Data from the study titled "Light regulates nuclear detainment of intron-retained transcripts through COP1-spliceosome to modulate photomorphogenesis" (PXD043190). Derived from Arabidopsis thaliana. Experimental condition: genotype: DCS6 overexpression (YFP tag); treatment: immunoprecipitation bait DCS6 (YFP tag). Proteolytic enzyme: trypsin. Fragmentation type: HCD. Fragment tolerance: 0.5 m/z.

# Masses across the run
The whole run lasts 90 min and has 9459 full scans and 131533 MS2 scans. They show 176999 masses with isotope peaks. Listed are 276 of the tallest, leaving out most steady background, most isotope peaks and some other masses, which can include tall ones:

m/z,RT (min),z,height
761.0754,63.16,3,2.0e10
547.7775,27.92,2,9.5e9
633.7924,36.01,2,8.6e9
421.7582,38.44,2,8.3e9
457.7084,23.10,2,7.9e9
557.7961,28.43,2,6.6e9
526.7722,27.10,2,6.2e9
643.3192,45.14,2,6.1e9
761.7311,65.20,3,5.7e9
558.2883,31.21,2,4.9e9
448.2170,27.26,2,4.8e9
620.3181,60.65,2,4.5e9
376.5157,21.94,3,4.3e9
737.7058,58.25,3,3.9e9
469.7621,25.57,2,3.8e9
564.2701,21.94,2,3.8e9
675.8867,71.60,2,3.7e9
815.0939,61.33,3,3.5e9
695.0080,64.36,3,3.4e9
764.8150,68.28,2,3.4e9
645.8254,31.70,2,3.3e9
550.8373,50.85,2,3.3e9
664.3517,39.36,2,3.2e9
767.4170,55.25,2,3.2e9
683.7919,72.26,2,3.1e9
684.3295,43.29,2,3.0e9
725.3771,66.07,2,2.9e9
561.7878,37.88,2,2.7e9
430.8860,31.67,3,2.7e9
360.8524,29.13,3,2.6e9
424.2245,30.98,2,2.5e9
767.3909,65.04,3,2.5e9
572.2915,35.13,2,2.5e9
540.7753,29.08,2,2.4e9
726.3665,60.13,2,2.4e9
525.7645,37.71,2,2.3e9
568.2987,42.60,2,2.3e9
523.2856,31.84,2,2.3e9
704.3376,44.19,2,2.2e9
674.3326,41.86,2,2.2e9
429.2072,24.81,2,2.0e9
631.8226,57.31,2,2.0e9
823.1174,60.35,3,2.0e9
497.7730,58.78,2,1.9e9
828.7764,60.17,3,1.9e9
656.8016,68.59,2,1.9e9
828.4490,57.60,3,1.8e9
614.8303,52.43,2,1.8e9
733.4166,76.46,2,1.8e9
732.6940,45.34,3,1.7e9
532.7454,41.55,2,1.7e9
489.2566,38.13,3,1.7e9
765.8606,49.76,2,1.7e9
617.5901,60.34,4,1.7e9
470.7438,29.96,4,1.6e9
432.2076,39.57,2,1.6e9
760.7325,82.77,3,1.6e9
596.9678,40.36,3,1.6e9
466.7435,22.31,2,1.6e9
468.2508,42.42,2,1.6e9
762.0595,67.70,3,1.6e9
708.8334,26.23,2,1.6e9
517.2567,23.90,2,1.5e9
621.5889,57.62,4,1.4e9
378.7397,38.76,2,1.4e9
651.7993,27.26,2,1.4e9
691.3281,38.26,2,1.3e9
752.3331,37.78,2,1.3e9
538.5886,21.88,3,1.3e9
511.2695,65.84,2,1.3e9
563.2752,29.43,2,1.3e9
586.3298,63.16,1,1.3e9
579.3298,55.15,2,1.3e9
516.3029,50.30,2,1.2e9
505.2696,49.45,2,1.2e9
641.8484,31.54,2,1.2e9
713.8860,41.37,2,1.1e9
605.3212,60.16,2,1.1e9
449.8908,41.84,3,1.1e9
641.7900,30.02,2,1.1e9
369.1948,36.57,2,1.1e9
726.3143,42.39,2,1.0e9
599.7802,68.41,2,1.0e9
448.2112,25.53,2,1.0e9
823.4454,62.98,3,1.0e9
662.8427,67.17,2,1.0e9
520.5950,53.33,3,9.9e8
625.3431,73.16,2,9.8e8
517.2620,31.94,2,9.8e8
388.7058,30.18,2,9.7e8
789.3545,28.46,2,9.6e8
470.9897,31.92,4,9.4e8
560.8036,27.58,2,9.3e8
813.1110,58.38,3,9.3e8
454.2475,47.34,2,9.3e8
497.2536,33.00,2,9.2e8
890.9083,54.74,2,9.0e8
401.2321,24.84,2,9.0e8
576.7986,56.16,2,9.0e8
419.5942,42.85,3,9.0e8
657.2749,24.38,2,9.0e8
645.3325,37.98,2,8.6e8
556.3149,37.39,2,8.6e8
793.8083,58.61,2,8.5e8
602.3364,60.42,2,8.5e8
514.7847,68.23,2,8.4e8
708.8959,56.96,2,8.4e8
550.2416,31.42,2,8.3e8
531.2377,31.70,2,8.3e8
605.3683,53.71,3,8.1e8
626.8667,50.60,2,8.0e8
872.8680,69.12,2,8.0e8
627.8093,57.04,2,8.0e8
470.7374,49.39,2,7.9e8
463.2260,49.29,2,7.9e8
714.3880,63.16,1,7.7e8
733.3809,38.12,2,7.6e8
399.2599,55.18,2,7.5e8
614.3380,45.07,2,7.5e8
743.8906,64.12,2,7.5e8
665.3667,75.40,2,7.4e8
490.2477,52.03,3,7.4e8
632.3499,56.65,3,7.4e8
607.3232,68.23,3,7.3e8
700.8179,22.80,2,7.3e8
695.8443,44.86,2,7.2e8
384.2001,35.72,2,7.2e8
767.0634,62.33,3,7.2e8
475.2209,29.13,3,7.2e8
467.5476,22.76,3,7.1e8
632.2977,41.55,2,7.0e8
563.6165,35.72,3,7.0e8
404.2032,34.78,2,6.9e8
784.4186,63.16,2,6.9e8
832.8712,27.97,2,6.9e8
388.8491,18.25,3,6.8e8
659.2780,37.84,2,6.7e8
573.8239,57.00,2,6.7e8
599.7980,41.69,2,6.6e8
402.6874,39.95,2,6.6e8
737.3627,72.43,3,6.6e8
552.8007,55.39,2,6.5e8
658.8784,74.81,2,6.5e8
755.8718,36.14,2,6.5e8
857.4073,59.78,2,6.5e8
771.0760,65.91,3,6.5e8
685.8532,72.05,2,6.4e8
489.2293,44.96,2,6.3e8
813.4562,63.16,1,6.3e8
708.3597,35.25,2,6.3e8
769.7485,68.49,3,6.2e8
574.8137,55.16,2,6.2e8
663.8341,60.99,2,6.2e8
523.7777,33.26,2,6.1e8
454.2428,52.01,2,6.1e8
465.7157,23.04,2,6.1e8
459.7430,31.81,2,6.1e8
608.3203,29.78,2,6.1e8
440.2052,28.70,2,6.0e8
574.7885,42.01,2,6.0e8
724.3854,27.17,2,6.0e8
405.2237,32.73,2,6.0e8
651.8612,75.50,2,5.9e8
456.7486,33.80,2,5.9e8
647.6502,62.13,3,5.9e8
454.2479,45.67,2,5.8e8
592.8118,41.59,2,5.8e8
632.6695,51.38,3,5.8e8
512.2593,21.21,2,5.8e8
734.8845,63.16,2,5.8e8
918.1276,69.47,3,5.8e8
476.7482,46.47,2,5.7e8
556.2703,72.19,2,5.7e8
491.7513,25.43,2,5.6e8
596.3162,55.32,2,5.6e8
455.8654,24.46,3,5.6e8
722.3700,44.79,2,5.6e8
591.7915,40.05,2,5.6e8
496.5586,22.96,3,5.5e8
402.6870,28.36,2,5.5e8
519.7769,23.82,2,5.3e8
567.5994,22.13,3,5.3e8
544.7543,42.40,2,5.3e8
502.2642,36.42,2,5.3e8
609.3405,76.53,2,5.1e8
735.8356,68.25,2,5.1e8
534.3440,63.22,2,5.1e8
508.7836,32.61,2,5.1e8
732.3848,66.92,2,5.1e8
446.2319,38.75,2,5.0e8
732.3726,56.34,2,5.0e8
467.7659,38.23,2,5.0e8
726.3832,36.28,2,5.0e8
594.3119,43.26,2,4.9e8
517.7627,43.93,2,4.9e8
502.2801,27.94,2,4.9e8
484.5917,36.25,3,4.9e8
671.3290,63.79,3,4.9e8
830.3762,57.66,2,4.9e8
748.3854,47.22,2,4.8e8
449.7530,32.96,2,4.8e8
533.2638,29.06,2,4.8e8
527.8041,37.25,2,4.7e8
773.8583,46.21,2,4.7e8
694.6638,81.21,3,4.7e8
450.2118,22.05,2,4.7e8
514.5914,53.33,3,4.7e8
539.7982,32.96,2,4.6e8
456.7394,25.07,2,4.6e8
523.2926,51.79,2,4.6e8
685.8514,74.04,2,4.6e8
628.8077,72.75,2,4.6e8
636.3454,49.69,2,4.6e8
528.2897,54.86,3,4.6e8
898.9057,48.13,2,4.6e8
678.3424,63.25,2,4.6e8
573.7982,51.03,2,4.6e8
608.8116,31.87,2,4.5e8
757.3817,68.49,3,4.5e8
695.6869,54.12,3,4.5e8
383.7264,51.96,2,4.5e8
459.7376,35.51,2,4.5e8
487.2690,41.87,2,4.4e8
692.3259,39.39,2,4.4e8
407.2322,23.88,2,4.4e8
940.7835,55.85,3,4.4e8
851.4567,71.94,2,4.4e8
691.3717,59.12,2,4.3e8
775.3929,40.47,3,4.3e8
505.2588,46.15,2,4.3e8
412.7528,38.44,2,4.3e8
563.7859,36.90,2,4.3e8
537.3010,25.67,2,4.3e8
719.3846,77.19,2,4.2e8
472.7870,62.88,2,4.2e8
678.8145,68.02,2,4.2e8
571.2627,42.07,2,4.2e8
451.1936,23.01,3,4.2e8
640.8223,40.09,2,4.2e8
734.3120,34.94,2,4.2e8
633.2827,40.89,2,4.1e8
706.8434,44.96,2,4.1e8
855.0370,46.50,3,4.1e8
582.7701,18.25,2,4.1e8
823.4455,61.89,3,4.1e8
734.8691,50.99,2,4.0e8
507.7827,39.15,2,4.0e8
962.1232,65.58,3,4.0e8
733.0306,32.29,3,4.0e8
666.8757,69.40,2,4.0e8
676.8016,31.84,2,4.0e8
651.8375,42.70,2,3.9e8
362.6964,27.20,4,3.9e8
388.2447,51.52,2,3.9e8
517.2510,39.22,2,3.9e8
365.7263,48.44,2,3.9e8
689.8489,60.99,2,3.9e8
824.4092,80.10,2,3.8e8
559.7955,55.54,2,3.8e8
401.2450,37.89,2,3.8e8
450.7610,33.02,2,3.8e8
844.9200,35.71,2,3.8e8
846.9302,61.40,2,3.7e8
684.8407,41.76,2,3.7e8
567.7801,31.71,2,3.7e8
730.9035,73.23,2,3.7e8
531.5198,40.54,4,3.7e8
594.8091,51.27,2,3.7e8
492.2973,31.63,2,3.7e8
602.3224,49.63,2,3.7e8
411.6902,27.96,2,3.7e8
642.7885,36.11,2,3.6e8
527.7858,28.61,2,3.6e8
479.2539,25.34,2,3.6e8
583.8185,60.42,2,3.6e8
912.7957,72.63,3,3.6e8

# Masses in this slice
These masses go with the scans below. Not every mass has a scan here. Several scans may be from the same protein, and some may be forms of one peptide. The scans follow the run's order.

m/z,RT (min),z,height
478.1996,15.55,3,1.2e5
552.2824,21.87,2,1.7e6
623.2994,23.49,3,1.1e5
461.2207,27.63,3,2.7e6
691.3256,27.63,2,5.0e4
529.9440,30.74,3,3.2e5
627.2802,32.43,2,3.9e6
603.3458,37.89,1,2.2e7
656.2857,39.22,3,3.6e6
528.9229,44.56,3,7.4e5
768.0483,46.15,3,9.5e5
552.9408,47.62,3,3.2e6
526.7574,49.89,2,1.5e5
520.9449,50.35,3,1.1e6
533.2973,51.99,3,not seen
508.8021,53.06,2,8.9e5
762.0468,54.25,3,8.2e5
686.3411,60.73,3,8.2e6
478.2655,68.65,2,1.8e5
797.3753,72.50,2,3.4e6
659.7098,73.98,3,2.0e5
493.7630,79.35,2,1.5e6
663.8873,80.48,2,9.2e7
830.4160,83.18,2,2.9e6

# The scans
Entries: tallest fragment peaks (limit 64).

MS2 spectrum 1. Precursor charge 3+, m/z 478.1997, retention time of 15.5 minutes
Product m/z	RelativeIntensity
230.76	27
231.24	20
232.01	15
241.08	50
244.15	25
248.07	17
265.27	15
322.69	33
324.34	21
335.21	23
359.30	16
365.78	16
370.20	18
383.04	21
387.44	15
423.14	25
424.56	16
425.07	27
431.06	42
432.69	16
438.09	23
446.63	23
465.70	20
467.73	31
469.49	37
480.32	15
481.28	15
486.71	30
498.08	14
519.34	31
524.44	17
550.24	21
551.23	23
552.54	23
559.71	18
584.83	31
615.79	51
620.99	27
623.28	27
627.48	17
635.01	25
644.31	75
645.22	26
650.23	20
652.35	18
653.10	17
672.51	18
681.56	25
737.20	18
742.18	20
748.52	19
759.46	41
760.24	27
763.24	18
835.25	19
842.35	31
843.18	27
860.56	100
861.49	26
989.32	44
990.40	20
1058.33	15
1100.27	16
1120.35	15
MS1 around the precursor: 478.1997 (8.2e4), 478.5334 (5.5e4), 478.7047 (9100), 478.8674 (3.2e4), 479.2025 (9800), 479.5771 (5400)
Fragment annotation:
  231.24 y2-NH3
  248.07 y2 or y7-H2O³⁺
  265.27 y5²⁺
  322.69 y6²⁺
  335.21 y3
  431.06 y8²⁺
  481.28 b10²⁺
  559.71 y10²⁺
  635.01 b13-H2O²⁺
  644.31 y6
  645.22 y6 M+1
  681.56 y13²⁺
  759.46 y7
  860.56 y8
  861.49 y8 M+1
  989.32 y9
  990.40 y9 M+1
Peptide call: AGGEEETDDGHSTK (probable, 95%)
Source protein: Nucleolar protein 56 (At1g56110, A0A178WNA8)

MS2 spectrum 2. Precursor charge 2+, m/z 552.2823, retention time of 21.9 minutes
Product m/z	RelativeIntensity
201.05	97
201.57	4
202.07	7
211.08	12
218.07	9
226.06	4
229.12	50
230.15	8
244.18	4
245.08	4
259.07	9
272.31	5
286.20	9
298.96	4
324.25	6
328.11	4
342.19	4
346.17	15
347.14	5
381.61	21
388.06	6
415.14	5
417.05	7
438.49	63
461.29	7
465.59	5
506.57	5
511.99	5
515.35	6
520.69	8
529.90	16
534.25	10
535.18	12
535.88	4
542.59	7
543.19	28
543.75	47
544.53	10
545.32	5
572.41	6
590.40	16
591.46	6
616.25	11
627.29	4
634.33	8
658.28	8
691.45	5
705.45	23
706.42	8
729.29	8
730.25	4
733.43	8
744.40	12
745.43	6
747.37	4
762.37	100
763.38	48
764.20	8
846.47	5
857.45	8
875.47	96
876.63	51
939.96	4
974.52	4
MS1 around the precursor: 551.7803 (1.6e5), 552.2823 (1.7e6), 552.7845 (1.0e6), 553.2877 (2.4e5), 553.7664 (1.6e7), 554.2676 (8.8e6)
Fragment annotation:
  201.05 a2
  211.08 b2-H2O
  218.07 y2
  229.12 b2
  324.25 b3-H2O
  342.19 b3
  346.17 y3
  381.61 y7²⁺
  438.49 y8²⁺
  461.29 y4
  543.75 parent-H2O²⁺
  572.41 y5-H2O
  590.40 y5
  591.46 y5 M+1
  705.45 y6
  706.42 y6 M+1
  744.40 y7-H2O
  762.37 y7
  763.38 y7 M+1
  857.45 y8-H2O
  875.47 y8
  876.63 y8 M+1
  974.52 y9
Peptide call: EVLGDEDKAK (confident, 99%)
Source protein: Nucleolar protein 56 (At1g56110, A0A178WNA8)

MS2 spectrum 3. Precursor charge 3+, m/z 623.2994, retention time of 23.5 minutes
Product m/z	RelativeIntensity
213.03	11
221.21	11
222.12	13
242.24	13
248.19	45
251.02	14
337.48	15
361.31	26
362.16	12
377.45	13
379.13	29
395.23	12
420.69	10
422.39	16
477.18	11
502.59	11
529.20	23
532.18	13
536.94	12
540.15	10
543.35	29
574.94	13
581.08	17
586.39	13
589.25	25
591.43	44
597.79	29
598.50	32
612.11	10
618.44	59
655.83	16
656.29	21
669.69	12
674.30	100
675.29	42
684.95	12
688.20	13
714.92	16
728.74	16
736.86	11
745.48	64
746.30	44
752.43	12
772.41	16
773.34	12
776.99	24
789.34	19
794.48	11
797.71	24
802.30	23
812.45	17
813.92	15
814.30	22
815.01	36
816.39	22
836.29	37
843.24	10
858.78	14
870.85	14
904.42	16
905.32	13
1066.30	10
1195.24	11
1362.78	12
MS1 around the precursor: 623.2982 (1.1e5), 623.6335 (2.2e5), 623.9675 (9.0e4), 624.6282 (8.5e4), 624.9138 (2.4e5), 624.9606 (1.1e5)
Fragment annotation:
  242.24 b2
  248.19 y2
  379.13 b3
  395.23 y7²⁺
  540.15 b9²⁺
  591.43 b5
  597.79 b10²⁺
  656.29 y6-H2O
  674.30 y6
  675.29 y6 M+1
  745.48 y13²⁺
  789.34 y7
  814.30 y14²⁺
  836.29 b7
  870.85 y15²⁺
  904.42 y8
Peptide call: KLHPDMNKDDPEAETK (confident, 99%)
Source protein: Chaperone protein dnaJ GFA2, mitochondrial (GFA2, Q8GWW8)

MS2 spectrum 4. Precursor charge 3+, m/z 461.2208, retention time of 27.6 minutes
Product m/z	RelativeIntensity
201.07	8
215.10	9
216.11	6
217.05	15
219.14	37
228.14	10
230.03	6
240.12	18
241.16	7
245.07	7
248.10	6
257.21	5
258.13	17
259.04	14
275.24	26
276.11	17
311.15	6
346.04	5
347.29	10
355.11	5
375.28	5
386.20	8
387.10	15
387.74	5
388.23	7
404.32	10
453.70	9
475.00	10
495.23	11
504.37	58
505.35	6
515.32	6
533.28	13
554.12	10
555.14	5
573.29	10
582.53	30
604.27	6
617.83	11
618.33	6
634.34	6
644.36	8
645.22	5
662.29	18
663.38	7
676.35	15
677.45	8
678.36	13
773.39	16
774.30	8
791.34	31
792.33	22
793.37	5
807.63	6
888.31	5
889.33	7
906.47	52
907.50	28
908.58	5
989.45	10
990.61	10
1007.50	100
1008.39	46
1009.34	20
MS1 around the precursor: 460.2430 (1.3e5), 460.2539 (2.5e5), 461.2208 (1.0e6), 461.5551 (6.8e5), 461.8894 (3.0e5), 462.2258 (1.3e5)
Fragment annotation:
  201.07 b2-H2O
  219.14 b2
  248.10 a3
  257.21 y2-H2O
  258.13 b3-H2O or y2-NH3
  275.24 y2
  375.28 b4
  386.20 y3-H2O
  404.32 y3
  453.70 y7²⁺
  495.23 y8-H2O²⁺
  504.37 y8²⁺
  515.32 y4-H2O
  533.28 y4
  554.12 y9²⁺ or b10²⁺
  573.29 b6-H2O or y10-H2O²⁺
  582.53 y10²⁺
  617.83 y11²⁺
  644.36 y5-H2O
  662.29 y5
  663.38 y5 M+1
  773.39 y6-H2O
  774.30 y6-H2O M+1
  791.34 y6
  906.47 y7
  907.50 y7 M+1
  989.45 y8-H2O
  1007.50 y8
  1008.39 y8 M+1
Peptide call: FAGVTDEEEEKK (confident, 99%)
Source protein: Tocopherol O-methyltransferase, chloroplastic (VTE4, Q9ZSK1)

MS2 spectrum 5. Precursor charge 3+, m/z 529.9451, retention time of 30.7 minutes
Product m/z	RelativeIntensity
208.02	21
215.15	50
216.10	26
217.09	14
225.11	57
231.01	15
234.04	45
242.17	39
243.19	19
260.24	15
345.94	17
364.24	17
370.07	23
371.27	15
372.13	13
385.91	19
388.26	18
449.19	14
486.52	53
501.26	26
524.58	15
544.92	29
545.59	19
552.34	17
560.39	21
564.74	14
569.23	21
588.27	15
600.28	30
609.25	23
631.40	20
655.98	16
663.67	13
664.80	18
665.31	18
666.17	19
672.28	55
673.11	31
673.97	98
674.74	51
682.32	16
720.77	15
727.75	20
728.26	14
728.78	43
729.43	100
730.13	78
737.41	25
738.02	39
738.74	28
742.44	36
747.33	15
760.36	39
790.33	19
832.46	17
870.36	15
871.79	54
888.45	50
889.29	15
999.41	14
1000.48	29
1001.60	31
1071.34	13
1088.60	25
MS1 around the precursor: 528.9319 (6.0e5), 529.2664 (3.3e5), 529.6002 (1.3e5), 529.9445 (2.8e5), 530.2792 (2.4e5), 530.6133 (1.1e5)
Fragment annotation:
  242.17 b2
  260.24 y2
  388.26 y3
  501.26 y8²⁺
  544.92 y9²⁺
  569.23 b5-H2O
  609.25 y10²⁺
  631.40 y5
  655.98 b11-H2O²⁺
  664.80 b11²⁺ or y11-H2O²⁺
  673.97 y11²⁺
  682.32 b6-H2O
  738.02 y12²⁺
  760.36 y6
  888.45 y7
  889.29 y7 M+1
  1001.60 y8
  1088.60 y9
Peptide call: IQEESIQEKDQLK (confident, 99%)
Source protein: hypothetical protein (AT9943_LOCUS18609, A0A7G2FC03)

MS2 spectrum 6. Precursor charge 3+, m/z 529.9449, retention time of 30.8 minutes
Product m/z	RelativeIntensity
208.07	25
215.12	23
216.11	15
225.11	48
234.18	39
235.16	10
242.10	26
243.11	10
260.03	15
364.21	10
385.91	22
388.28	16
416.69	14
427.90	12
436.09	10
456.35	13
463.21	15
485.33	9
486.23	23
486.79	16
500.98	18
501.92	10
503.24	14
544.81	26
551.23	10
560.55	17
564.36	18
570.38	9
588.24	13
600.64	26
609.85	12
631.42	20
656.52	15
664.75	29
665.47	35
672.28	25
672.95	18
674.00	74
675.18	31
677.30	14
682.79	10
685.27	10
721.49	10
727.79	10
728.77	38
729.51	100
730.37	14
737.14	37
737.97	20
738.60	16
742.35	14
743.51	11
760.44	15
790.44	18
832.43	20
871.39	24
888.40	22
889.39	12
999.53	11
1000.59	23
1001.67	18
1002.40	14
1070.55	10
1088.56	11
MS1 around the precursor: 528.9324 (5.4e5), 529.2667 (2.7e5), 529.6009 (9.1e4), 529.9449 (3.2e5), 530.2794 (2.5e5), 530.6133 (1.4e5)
Same precursor as scan 5 and at about the same time. The peaks in common include that scan's y2, y3, y5, y6, y7, y9, y9²⁺ and y11²⁺.
Fragment annotation:
  225.11 b2-NH3
  242.10 b2 or y2-H2O
  260.03 y2
  388.28 y3
  503.24 y4
  544.81 y9²⁺
  631.42 y5
  674.00 y11²⁺
  721.49 b12²⁺
  760.44 y6
  888.40 y7
  889.39 y7 M+1
  1088.56 y9
Peptide call: IQEESIQEKDQLK (confident, 99%)
Source protein: hypothetical protein (AT9943_LOCUS18609, A0A7G2FC03)

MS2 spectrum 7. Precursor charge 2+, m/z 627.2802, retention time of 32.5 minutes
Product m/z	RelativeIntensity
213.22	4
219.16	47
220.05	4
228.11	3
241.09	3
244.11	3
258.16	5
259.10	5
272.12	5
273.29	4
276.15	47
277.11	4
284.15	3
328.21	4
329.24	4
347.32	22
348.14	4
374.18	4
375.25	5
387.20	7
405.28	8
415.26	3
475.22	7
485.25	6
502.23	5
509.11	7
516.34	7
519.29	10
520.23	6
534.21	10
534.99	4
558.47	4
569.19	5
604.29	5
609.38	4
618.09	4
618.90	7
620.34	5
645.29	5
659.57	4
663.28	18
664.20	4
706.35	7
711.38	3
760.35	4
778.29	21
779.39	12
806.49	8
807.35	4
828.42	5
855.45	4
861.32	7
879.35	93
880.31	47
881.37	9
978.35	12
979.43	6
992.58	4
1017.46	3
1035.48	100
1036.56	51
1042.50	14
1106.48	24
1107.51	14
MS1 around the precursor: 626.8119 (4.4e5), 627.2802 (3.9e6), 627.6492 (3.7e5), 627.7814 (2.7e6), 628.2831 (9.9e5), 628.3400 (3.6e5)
Relative to scan 4, this peptide measures about 128.09 Da lighter. Shared peaks include scan 4's b2 and b4. Moved by the same mass: scan 4's y4 to 405.28 (y3 here), y5 to 534.21 (y4 here), y6 to 663.28 (y5 here), y7 to 778.29 (y6 here), y8 to 879.35 (y7 here).
Fragment annotation:
  219.16 b2
  276.15 y2 or b3
  347.32 a4
  375.25 b4
  387.20 y3-H2O
  405.28 y3
  534.21 y4
  645.29 y5-H2O
  663.28 y5
  664.20 y5 M+1
  760.35 y6-H2O
  778.29 y6
  779.39 y6 M+1
  861.32 y7-H2O
  879.35 y7
  880.31 y7 M+1
  978.35 y8 or b9
  1017.46 y9-H2O
  1035.48 y9
  1036.56 y9 M+1
  1106.48 y10
Peptide call: FAGVTDEEEEK (confident, 99%)
Source protein: Tocopherol O-methyltransferase, chloroplastic (VTE4, Q9ZSK1)

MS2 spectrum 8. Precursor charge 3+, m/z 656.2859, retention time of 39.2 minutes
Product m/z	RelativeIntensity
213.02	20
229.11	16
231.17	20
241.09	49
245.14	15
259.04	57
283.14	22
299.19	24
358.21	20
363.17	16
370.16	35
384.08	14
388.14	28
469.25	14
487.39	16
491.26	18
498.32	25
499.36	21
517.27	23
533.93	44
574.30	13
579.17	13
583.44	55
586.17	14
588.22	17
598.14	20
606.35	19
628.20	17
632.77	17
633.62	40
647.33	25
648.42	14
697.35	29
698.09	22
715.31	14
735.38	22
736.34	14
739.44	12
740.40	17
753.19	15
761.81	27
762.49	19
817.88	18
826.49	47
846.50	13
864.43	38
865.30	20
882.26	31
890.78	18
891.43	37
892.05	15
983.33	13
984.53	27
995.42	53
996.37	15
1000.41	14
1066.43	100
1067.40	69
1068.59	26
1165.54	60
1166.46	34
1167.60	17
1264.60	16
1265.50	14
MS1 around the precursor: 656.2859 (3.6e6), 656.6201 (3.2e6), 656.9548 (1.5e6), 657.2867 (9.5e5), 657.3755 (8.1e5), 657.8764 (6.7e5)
Fragment annotation:
  363.17 y3
  491.26 y4
  498.32 y8²⁺
  533.93 y9²⁺
  574.30 b5 or y10-H2O²⁺
  583.44 y10²⁺
  606.35 y5
  632.77 y11²⁺
  697.35 y12²⁺
  735.38 y6
  761.81 y13²⁺
  826.49 y14²⁺
  846.50 b15²⁺
  864.43 y7
  865.30 y7 M+1
  890.78 y15²⁺
  995.42 y8
  996.37 y8 M+1
  1066.43 y9
  1067.40 y9 M+1
  1165.54 y10
  1166.46 y10 M+1
  1264.60 y11
  1265.50 y11 M+1
Peptide call: GEEEEEVVAMEEDKSEK (confident, 99%)
Source protein: Nucleolar protein 56 (At1g56110, A0A178WNA8)

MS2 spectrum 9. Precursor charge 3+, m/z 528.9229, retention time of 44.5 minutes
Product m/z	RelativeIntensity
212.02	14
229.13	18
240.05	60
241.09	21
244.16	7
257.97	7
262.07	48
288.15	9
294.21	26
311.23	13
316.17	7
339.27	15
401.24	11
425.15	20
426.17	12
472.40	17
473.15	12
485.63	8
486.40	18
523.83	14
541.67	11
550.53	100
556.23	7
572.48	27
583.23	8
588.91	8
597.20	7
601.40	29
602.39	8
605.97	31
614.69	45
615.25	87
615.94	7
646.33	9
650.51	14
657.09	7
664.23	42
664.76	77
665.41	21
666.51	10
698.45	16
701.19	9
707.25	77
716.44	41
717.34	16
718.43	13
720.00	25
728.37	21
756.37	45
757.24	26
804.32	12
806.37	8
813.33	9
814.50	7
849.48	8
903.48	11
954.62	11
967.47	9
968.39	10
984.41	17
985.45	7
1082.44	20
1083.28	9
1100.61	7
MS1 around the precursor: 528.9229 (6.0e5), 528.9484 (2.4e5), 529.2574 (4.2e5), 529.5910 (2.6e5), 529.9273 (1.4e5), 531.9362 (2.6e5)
Fragment annotation:
  240.05 b2-H2O
  244.16 y2-H2O
  257.97 b2
  262.07 y2
  425.15 y3
  485.63 y7²⁺
  550.53 y8²⁺
  597.20 b5-H2O
  605.97 y9-H2O²⁺
  614.69 y9²⁺
  664.76 y10²⁺
  701.19 y5
  720.00 b11²⁺
  728.37 y11²⁺
Peptide call: EQVEERLEFYDK (confident, 99%)
Source protein: Nucleolar protein 56 (At1g56110, A0A178WNA8)

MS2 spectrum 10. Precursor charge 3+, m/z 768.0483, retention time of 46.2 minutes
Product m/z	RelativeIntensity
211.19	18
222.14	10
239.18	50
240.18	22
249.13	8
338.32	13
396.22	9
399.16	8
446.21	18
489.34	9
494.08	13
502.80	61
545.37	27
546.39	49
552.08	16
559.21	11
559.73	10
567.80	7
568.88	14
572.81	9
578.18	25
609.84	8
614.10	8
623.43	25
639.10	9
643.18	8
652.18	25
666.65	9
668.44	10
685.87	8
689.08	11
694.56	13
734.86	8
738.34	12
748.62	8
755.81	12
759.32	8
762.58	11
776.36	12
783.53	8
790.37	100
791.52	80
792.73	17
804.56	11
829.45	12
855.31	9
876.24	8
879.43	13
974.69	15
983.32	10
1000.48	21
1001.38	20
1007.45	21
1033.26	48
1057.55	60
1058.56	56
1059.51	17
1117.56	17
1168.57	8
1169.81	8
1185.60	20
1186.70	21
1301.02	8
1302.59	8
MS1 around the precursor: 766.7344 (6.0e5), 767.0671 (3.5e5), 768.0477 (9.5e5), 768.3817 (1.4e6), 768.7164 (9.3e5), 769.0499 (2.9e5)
Fragment annotation:
  211.19 a2
  239.18 b2
  446.21 y4-H2O or b8²⁺
  502.80 b9²⁺
  559.21 b10²⁺
  578.18 y5
  623.43 b11²⁺
  776.36 b7
  790.37 y7
  876.24 y16²⁺
  983.32 y18²⁺
  1000.48 y9
  1057.55 y10
  1117.56 b10
  1168.57 y11-NH3
  1185.60 y11
  1302.59 b12
Peptide call: THVDVSHNNLQGPIPDNAAFR (confident, 99%)
Source protein: MDIS1-interacting receptor like kinase 2 (MIK2, Q8VZG8)

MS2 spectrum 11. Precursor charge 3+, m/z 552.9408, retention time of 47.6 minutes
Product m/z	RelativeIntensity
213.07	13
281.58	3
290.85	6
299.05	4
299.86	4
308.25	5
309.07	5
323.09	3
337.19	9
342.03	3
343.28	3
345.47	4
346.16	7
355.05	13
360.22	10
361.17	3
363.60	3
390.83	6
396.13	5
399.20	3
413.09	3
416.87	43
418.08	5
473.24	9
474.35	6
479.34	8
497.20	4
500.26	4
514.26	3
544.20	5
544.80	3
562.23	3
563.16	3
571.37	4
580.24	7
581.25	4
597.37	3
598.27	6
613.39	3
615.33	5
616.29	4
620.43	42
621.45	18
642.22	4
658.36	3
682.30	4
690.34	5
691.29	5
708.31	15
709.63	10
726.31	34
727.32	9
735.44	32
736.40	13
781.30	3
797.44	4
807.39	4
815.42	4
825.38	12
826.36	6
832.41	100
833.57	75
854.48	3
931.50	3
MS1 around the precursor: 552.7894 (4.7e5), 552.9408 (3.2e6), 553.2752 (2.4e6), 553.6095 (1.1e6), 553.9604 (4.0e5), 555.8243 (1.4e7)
Fragment annotation:
  309.07 b3
  355.05 b7-H2O²⁺ or b7-NH3²⁺
  360.22 y3
  361.17 y3 M+1
  396.13 b4
  416.87 y7²⁺
  473.24 y4
  497.20 b5
  580.24 b6-H2O
  598.27 b6
  620.43 y5
  621.45 y5 M+1
  708.31 b7-H2O
  726.31 b7
  727.32 b7 M+1
  735.44 y6
  736.40 y6 M+1
  807.39 b8-H2O
  825.38 b8
  826.36 b8 M+1
  832.41 y7
  931.50 y8
Peptide call: GNHSTTQVPDFLNAR (confident, 99%)
Source protein: Malate dehydrogenase [NADP], chloroplastic (At5g58330, Q8H1E2)

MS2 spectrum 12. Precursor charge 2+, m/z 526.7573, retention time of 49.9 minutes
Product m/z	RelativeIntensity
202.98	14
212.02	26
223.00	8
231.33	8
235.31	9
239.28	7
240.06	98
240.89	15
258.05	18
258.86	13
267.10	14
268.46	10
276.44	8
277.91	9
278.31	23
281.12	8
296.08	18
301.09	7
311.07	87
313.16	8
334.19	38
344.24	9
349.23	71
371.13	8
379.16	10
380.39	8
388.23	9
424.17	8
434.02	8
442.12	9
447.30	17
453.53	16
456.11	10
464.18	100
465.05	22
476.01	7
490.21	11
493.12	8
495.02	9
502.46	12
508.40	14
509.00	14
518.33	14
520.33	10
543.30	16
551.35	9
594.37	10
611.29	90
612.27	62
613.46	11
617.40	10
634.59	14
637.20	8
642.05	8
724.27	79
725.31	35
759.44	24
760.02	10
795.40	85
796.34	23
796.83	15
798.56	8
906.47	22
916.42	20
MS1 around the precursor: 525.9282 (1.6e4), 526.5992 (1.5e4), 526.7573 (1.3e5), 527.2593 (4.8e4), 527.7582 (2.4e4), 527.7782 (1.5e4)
Fragment annotation:
  240.06 b2-H2O
  258.05 b2
  301.09 a3
  311.07 b3-H2O
  349.23 y3
  424.17 b4-H2O
  464.18 y4
  465.05 y4 M+1
  611.29 y5
  724.27 y6
  725.31 y6 M+1
  795.40 y7
  796.34 y7 M+1
  906.47 b8 or y8-NH3
Peptide call: EQALFDAMK (confident, 99%)
Source protein: hypothetical protein (AT9943_LOCUS18609, A0A7G2FC03)

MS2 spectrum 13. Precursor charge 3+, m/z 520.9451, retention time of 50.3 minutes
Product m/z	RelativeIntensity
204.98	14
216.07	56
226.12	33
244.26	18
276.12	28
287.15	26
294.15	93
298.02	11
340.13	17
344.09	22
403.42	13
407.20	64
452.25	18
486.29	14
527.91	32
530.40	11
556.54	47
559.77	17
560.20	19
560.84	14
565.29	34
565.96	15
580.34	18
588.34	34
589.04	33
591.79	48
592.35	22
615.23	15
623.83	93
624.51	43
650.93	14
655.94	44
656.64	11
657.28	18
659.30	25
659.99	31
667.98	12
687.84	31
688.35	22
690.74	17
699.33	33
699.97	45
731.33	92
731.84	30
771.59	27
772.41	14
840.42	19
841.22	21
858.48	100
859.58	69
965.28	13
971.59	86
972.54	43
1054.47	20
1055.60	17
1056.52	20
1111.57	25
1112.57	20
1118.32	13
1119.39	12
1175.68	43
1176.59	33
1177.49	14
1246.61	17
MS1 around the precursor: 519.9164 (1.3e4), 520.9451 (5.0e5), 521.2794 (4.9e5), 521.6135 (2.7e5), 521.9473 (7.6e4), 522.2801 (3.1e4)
Fragment annotation:
  216.07 a3
  226.12 b3-H2O
  244.26 b3
  276.12 y2-H2O
  294.15 y2
  407.20 y3
  486.29 y8²⁺
  560.20 y9²⁺
  588.34 y10²⁺
  623.83 y11²⁺
  657.28 y5
  659.30 y12²⁺
  687.84 y13²⁺
  731.33 y14²⁺
  771.59 y6
  840.42 y7-H2O
  858.48 y7
  859.58 y7 M+1
  971.59 y8
  972.54 y8 M+1
  1175.68 y10
  1176.59 y10 M+1
  1246.61 y11
Peptide call: VSGAAGM[Oxidation]ISNHLLFK (confident, 99%)
Source protein: Malate dehydrogenase [NADP], chloroplastic (At5g58330, Q8H1E2)

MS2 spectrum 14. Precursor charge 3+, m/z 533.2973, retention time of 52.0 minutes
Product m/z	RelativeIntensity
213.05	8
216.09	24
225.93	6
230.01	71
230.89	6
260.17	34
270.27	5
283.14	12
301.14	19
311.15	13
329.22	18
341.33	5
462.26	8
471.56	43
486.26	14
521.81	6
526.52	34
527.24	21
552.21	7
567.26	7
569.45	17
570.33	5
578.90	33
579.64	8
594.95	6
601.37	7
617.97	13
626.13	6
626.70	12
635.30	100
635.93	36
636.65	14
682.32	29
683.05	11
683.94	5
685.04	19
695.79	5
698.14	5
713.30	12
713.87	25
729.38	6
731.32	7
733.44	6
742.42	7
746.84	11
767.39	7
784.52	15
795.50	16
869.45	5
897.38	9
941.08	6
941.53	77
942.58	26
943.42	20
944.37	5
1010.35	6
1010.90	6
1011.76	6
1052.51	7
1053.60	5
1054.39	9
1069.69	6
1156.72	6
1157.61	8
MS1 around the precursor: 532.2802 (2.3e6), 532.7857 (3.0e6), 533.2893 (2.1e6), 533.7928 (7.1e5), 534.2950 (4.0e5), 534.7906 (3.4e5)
Fragment annotation:
  230.01 b3
  260.17 y2
  301.14 a4 or y5²⁺
  311.15 b4-H2O
  329.22 b7²⁺ or b4
  462.26 y8-H2O²⁺
  471.56 y8²⁺
  486.26 y4
  578.90 y10²⁺
  601.37 y5
  635.30 y11²⁺
  685.04 y12²⁺
  713.87 y13²⁺
  729.38 y6
  742.42 y14²⁺
  869.45 b9
  941.53 y8
  942.58 y8 M+1
  1052.51 y9-NH3
  1053.60 y9-NH3 M+1
  1069.69 y9
  1156.72 y10
Peptide call: DGGVLSQPDKDIILK (confident, 99%)
Source protein: hypothetical protein (AN1_LOCUS6470, A0A5S9WU89)

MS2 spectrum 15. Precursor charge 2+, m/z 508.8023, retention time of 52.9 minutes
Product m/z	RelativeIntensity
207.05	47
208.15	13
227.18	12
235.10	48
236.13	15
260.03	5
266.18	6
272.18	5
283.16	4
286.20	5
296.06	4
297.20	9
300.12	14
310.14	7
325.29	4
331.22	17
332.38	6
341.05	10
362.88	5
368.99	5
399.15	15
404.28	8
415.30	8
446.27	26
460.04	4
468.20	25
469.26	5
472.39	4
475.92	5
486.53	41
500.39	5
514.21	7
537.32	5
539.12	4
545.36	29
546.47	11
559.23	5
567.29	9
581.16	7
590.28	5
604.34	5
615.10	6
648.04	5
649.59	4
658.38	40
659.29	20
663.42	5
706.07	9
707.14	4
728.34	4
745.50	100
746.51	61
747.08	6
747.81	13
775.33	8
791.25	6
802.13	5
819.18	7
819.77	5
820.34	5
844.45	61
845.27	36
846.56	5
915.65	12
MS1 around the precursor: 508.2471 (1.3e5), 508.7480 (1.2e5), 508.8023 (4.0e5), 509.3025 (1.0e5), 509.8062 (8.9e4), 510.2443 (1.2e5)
Fragment annotation:
  272.18 b3
  331.22 y3
  341.05 b4-H2O
  446.27 y4
  472.39 b5
  545.36 y5
  546.47 y5 M+1
  658.38 y6
  659.29 y6 M+1
  745.50 y7
  746.51 y7 M+1
  844.45 y8
  845.27 y8 M+1
  915.65 y9
Peptide call: TAVSIVDAIK (confident, 99%)
Source protein: Malate dehydrogenase [NADP], chloroplastic (At5g58330, Q8H1E2)

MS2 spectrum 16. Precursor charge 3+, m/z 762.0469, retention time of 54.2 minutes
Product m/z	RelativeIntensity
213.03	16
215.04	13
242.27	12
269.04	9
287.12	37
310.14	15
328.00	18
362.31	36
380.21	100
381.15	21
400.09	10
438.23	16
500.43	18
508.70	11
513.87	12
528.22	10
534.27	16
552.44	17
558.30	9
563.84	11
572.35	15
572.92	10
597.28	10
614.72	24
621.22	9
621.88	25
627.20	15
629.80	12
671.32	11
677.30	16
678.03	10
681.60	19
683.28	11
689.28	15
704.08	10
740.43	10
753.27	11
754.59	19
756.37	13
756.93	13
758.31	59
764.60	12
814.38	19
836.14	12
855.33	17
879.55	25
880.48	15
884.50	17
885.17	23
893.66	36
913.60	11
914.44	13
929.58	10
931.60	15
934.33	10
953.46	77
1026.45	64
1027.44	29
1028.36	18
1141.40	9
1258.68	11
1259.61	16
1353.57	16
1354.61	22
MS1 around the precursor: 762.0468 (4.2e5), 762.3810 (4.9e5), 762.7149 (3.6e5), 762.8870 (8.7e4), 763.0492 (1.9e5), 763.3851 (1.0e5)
Fragment annotation:
  215.04 a2
  287.12 y2
  380.21 b3
  381.15 b3 M+1
  400.09 y3
  513.87 y9²⁺
  558.30 b5-H2O
  572.35 b10²⁺
  629.80 b11²⁺
  671.32 b6-H2O
  677.30 y12²⁺
  681.60 y18³⁺
  689.28 b6
  756.37 parent-H2O³⁺
  814.38 y7
  836.14 b15²⁺
  884.50 b16-H2O²⁺
  893.66 b16²⁺
  913.60 b8-H2O
  929.58 y8
  931.60 b8
  953.46 y17²⁺
  1026.45 y9
  1027.44 y9 M+1
  1141.40 y10
  1258.68 b11
  1353.57 y12
Peptide call: ELHPVLKNPDDPDTVDVIMH (confident, 99%)
Source protein: Filaggrin-2 (FLG2, Q5D862, Homo sapiens), a common contaminant

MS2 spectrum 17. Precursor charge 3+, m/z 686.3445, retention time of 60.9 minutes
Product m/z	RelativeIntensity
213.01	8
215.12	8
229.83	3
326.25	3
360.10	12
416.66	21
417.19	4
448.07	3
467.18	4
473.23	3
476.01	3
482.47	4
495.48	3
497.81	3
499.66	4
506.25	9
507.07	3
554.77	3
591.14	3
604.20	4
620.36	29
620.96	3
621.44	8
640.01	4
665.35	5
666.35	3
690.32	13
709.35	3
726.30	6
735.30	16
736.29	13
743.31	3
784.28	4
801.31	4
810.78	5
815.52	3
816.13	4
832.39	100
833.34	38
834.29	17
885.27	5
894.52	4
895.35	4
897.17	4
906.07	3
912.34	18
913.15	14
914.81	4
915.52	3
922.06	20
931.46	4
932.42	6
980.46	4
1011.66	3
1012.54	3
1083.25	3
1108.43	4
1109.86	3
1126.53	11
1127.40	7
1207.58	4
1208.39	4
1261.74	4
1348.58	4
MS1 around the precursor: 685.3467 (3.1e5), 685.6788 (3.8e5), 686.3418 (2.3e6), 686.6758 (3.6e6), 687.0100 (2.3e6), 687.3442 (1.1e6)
Compared with scan 11, this peptide measures about 400.21 Da heavier. Shared peaks include scan 11's y3, y4, y5, y6, y7, y7²⁺ and y8. Moved by the same mass: that scan's b3 to 709.35 (b6 here), b7 to 1126.53 (b10 here).
Fragment annotation:
  215.12 b2
  360.10 y3
  416.66 y7²⁺
  473.23 y4
  499.66 b9²⁺
  554.77 b10-H2O²⁺
  620.36 y5
  709.35 b6
  735.30 y6
  743.31 y13²⁺
  832.39 y7
  833.34 y7 M+1
  922.06 y16²⁺
  931.46 y8
  980.46 b9-H2O
  1126.53 b10
  1127.40 b10 M+1
  1207.58 b11-H2O
  1261.74 y11
  1348.58 y12
Peptide call: TIWGNHSTTQVPDFLNAR (confident, 99%)
Source protein: Malate dehydrogenase [NADP], chloroplastic (At5g58330, Q8H1E2)

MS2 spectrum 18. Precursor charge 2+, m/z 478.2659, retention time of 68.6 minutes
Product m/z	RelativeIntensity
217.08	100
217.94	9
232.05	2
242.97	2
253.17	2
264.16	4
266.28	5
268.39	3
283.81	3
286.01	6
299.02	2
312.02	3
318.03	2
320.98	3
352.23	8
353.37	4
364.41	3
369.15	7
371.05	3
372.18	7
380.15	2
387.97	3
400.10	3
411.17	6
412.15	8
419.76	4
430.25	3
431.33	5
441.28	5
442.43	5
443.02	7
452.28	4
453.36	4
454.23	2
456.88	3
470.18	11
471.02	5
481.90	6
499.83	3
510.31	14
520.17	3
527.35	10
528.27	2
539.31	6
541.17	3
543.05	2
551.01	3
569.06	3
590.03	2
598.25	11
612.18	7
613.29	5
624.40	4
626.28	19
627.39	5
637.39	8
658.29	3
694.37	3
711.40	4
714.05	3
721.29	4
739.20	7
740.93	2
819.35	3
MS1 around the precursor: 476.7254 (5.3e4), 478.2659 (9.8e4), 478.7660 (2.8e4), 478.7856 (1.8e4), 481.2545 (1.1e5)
Fragment annotation:
  217.08 y2
  369.15 y4-H2O
  452.28 b4-H2O
  470.18 b4
  471.02 b4 M+1
  598.25 a6
  626.28 b6
  627.39 b6 M+1
Peptide call: VPSWVGIPT (confident, 98%)
Source protein: Alpha-glucan water dikinase 1, chloroplastic (GWD1, Q9SAC6)

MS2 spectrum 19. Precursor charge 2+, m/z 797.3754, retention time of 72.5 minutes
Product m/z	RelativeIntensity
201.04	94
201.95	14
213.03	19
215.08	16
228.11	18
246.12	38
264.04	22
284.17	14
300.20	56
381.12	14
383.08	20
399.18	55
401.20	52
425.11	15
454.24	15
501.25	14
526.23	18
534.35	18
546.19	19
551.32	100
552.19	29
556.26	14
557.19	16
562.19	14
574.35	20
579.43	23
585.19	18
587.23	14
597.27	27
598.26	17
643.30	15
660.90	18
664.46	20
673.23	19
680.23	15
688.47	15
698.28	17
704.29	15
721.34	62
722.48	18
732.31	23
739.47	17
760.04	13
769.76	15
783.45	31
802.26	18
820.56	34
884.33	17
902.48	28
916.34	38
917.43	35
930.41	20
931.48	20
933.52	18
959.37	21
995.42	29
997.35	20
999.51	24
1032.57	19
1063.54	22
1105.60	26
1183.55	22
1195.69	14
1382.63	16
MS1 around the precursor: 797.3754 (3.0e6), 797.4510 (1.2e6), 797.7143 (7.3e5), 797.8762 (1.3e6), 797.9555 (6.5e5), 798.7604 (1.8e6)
Fragment annotation:
  201.04 b2
  246.12 y3-H2O
  264.04 y3
  300.20 b3
  401.20 b4
  597.27 y5
  995.42 y9
  997.35 b10
  1183.55 b11
Peptide call: SLVTPTPEGDWFSTG (confident, 99%)
Source protein: Malate dehydrogenase [NADP], chloroplastic (At5g58330, Q8H1E2)

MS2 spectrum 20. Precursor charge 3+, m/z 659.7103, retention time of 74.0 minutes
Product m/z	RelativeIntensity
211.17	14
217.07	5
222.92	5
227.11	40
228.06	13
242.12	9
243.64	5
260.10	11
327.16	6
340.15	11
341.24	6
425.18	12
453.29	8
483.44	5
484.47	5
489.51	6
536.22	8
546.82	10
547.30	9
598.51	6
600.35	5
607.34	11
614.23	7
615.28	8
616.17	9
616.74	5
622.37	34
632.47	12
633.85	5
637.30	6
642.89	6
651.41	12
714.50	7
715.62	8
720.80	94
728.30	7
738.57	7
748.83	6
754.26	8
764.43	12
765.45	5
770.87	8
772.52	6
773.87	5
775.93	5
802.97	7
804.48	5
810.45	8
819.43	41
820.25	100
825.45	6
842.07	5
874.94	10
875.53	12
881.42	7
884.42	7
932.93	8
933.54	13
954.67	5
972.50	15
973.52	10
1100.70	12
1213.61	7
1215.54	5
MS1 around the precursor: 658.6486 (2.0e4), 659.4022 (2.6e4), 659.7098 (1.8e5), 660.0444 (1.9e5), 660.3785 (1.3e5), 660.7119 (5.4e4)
Fragment annotation:
  211.17 b2
  242.12 y2-H2O
  260.10 y2
  340.15 b3
  546.82 y14³⁺
  607.34 y10²⁺ or a6
  622.37 y16³⁺
  632.47 b11²⁺
  714.50 y6
  720.80 y12²⁺
  738.57 b13²⁺
  764.43 b7
  765.45 b7 M+1
  770.87 y13²⁺
  802.97 b14²⁺
  819.43 y14²⁺
  825.45 y7-H2O
  874.94 y15-H2O²⁺
  932.93 y16²⁺
  972.50 y8
  973.52 y8 M+1
  1100.70 y9
  1213.61 y10
Peptide call: LPEPTPEIKEEVLEILK (confident, 99%)
Source protein: MDIS1-interacting receptor like kinase 2 (MIK2, Q8VZG8)

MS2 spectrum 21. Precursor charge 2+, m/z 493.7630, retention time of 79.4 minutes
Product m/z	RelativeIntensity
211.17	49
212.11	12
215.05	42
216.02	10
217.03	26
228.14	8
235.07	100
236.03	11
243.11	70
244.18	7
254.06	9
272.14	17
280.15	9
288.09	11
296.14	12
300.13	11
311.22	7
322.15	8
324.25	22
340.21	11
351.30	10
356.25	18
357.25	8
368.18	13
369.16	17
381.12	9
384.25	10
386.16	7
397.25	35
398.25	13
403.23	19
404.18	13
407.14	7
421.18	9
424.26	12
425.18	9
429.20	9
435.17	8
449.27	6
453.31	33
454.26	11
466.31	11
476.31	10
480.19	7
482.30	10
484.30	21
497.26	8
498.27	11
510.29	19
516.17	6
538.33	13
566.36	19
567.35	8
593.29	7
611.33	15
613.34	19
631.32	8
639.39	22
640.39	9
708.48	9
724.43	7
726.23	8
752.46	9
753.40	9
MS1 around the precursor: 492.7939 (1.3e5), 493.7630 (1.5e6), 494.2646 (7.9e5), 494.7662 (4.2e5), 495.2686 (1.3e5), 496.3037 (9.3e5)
Fragment annotation:
  215.05 a2
  235.07 y2
  243.11 b2
  356.25 b3
  421.18 y3
  453.31 b4
  454.26 b4 M+1
  516.17 y4-H2O
  566.36 b5
  567.35 b5 M+1
  613.34 y5-H2O
  631.32 y5
  724.43 a6
  752.46 b6
Peptide call: IELPLWTD (probable, 95%)
Source protein: Small ribosomal subunit protein eS19y (RPS19B, Q9LF30) (or a close relative)

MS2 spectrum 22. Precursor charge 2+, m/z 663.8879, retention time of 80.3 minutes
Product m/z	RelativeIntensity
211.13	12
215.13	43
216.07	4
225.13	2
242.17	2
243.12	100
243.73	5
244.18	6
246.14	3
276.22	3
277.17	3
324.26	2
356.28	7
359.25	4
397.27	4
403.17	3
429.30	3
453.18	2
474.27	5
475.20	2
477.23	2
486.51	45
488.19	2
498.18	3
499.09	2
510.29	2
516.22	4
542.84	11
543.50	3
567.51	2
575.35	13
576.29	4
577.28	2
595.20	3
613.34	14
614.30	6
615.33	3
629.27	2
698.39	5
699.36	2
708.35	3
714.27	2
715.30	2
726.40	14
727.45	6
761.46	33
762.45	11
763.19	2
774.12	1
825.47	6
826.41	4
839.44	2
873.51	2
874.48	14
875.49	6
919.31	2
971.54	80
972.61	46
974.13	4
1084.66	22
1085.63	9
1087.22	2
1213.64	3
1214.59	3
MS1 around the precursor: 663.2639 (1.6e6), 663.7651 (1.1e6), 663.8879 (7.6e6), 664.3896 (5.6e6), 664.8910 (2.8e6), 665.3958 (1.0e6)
Compared with scan 21, this peptide measures about 340.25 Da heavier. The peaks in common include that scan's b2 and b3. Moved by the same mass: scan 21's y2 to 575.35 (y5 here), y3 to 761.46 (y6 here), y5 to 971.54 (y8 here).
Fragment annotation:
  215.13 a2
  225.13 b2-H2O
  243.12 b2
  246.14 y2
  356.28 b3
  359.25 y3
  474.27 y4
  475.20 y4 M+1
  486.51 y8²⁺
  542.84 y9²⁺
  575.35 y5
  576.29 y5 M+1
  761.46 y6
  762.45 y6 M+1
  825.47 a7
  874.48 y7
  875.49 y7 M+1
  971.54 y8
  972.61 y8 M+1
  1084.66 y9
  1085.63 y9 M+1
  1213.64 y10
Peptide call: IELPLWTDIVK (confident, 99%)
Source protein: Small ribosomal subunit protein eS19y (RPS19B, Q9LF30) (or a close relative)

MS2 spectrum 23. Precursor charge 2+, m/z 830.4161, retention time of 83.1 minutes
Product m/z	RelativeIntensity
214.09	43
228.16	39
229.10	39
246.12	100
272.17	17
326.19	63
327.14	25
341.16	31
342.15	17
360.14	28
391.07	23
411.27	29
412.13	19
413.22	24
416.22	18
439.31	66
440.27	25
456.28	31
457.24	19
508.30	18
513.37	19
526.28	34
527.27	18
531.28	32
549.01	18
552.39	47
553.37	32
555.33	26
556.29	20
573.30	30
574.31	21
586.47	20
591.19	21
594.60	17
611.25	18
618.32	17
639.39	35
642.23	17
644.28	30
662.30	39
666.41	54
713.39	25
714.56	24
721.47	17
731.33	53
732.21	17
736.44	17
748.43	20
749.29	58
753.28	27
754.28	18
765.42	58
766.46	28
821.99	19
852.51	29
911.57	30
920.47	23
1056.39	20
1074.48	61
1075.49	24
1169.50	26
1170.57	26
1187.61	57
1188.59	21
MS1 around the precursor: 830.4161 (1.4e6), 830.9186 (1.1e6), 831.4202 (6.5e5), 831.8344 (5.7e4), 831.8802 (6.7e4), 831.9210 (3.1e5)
Fragment annotation:
  228.16 y2-H2O
  246.12 y2
  272.17 b3-H2O
  360.14 y3
  416.22 b5-H2O
  456.28 y4-NH3
  531.28 b6-H2O
  586.47 y5
  644.28 b7-H2O
  662.30 b7
  731.33 b8-H2O
  732.21 b8-H2O M+1
  749.29 b8
  911.57 y8
  1056.39 b11-H2O
  1074.48 b11
  1075.49 b11 M+1
  1169.50 b12-H2O
  1187.61 b12
  1188.59 b12 M+1
Peptide call: ASMGSDLSPLDLINVQ (probable, 90%)
Source protein: Nucleolar protein 56 (At1g56110, A0A178WNA8)

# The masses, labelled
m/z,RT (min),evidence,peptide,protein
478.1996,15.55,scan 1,AGGEEETDDGHSTK,Nucleolar protein 56 (A0A178WNA8)
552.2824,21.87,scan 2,EVLGDEDKAK,Nucleolar protein 56 (A0A178WNA8)
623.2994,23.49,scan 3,KLHPDMNKDDPEAETK,GFA2
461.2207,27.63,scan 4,FAGVTDEEEEKK,VTE4
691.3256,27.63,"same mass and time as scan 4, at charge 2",FAGVTDEEEEKK,VTE4
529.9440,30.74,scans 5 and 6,IQEESIQEKDQLK,hypothetical protein (A0A7G2FC03)
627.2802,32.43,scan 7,FAGVTDEEEEK,VTE4
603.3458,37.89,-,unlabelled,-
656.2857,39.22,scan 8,GEEEEEVVAMEEDKSEK,Nucleolar protein 56 (A0A178WNA8)
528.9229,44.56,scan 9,EQVEERLEFYDK,Nucleolar protein 56 (A0A178WNA8)
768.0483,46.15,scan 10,THVDVSHNNLQGPIPDNAAFR,MIK2
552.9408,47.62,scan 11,GNHSTTQVPDFLNAR,At5g58330
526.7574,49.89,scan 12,EQALFDAMK,hypothetical protein (A0A7G2FC03)
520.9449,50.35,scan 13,VSGAAGM[Oxidation]ISNHLLFK,At5g58330
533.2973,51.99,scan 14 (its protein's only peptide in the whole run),DGGVLSQPDKDIILK,hypothetical protein (A0A5S9WU89) (rests on one peptide)
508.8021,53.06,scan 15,TAVSIVDAIK,At5g58330
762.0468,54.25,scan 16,ELHPVLKNPDDPDTVDVIMH,"FLG2 of Homo sapiens, a contaminant"
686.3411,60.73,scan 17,TIWGNHSTTQVPDFLNAR,At5g58330
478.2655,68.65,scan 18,VPSWVGIPT,GWD1
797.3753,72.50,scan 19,SLVTPTPEGDWFSTG,At5g58330
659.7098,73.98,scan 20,LPEPTPEIKEEVLEILK,MIK2
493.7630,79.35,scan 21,IELPLWTD,RPS19B (or a close relative)
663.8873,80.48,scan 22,IELPLWTDIVK,RPS19B (or a close relative)
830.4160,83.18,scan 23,ASMGSDLSPLDLINVQ,Nucleolar protein 56 (A0A178WNA8)

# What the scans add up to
- Scans 1, 2, 8, 9 and 23: 5 peptides of Nucleolar protein 56 (At1g56110, A0A178WNA8). These scans cover residues 236-245, 253-268, 402-413, 455-471 and 499-512 of its 522 residues.
- Scans 4 and 7: 2 peptides of Tocopherol O-methyltransferase, chloroplastic (VTE4, Q9ZSK1). These scans cover residues 115-126 of its 348 residues.
- Scans 5, 6 and 12: 2 peptides of hypothetical protein (AT9943_LOCUS18609, A0A7G2FC03). These scans cover residues 196-217 of its 666 residues.
- Scans 10 and 20: 2 peptides of MDIS1-interacting receptor like kinase 2 (MIK2, Q8VZG8). These scans cover residues 649-669 and 1005-1021 of its 1045 residues.
- Scans 11, 13, 15, 17 and 19: 5 peptides of Malate dehydrogenase [NADP], chloroplastic (At5g58330, Q8H1E2). These scans cover residues 104-118, 277-294 and 337-361 of its 443 residues.
- Scans 21 and 22: 2 peptides of Small ribosomal subunit protein eS19y (RPS19B, Q9LF30). These scans cover residues 29-39 of its 143 residues. Each could also come from a close relative.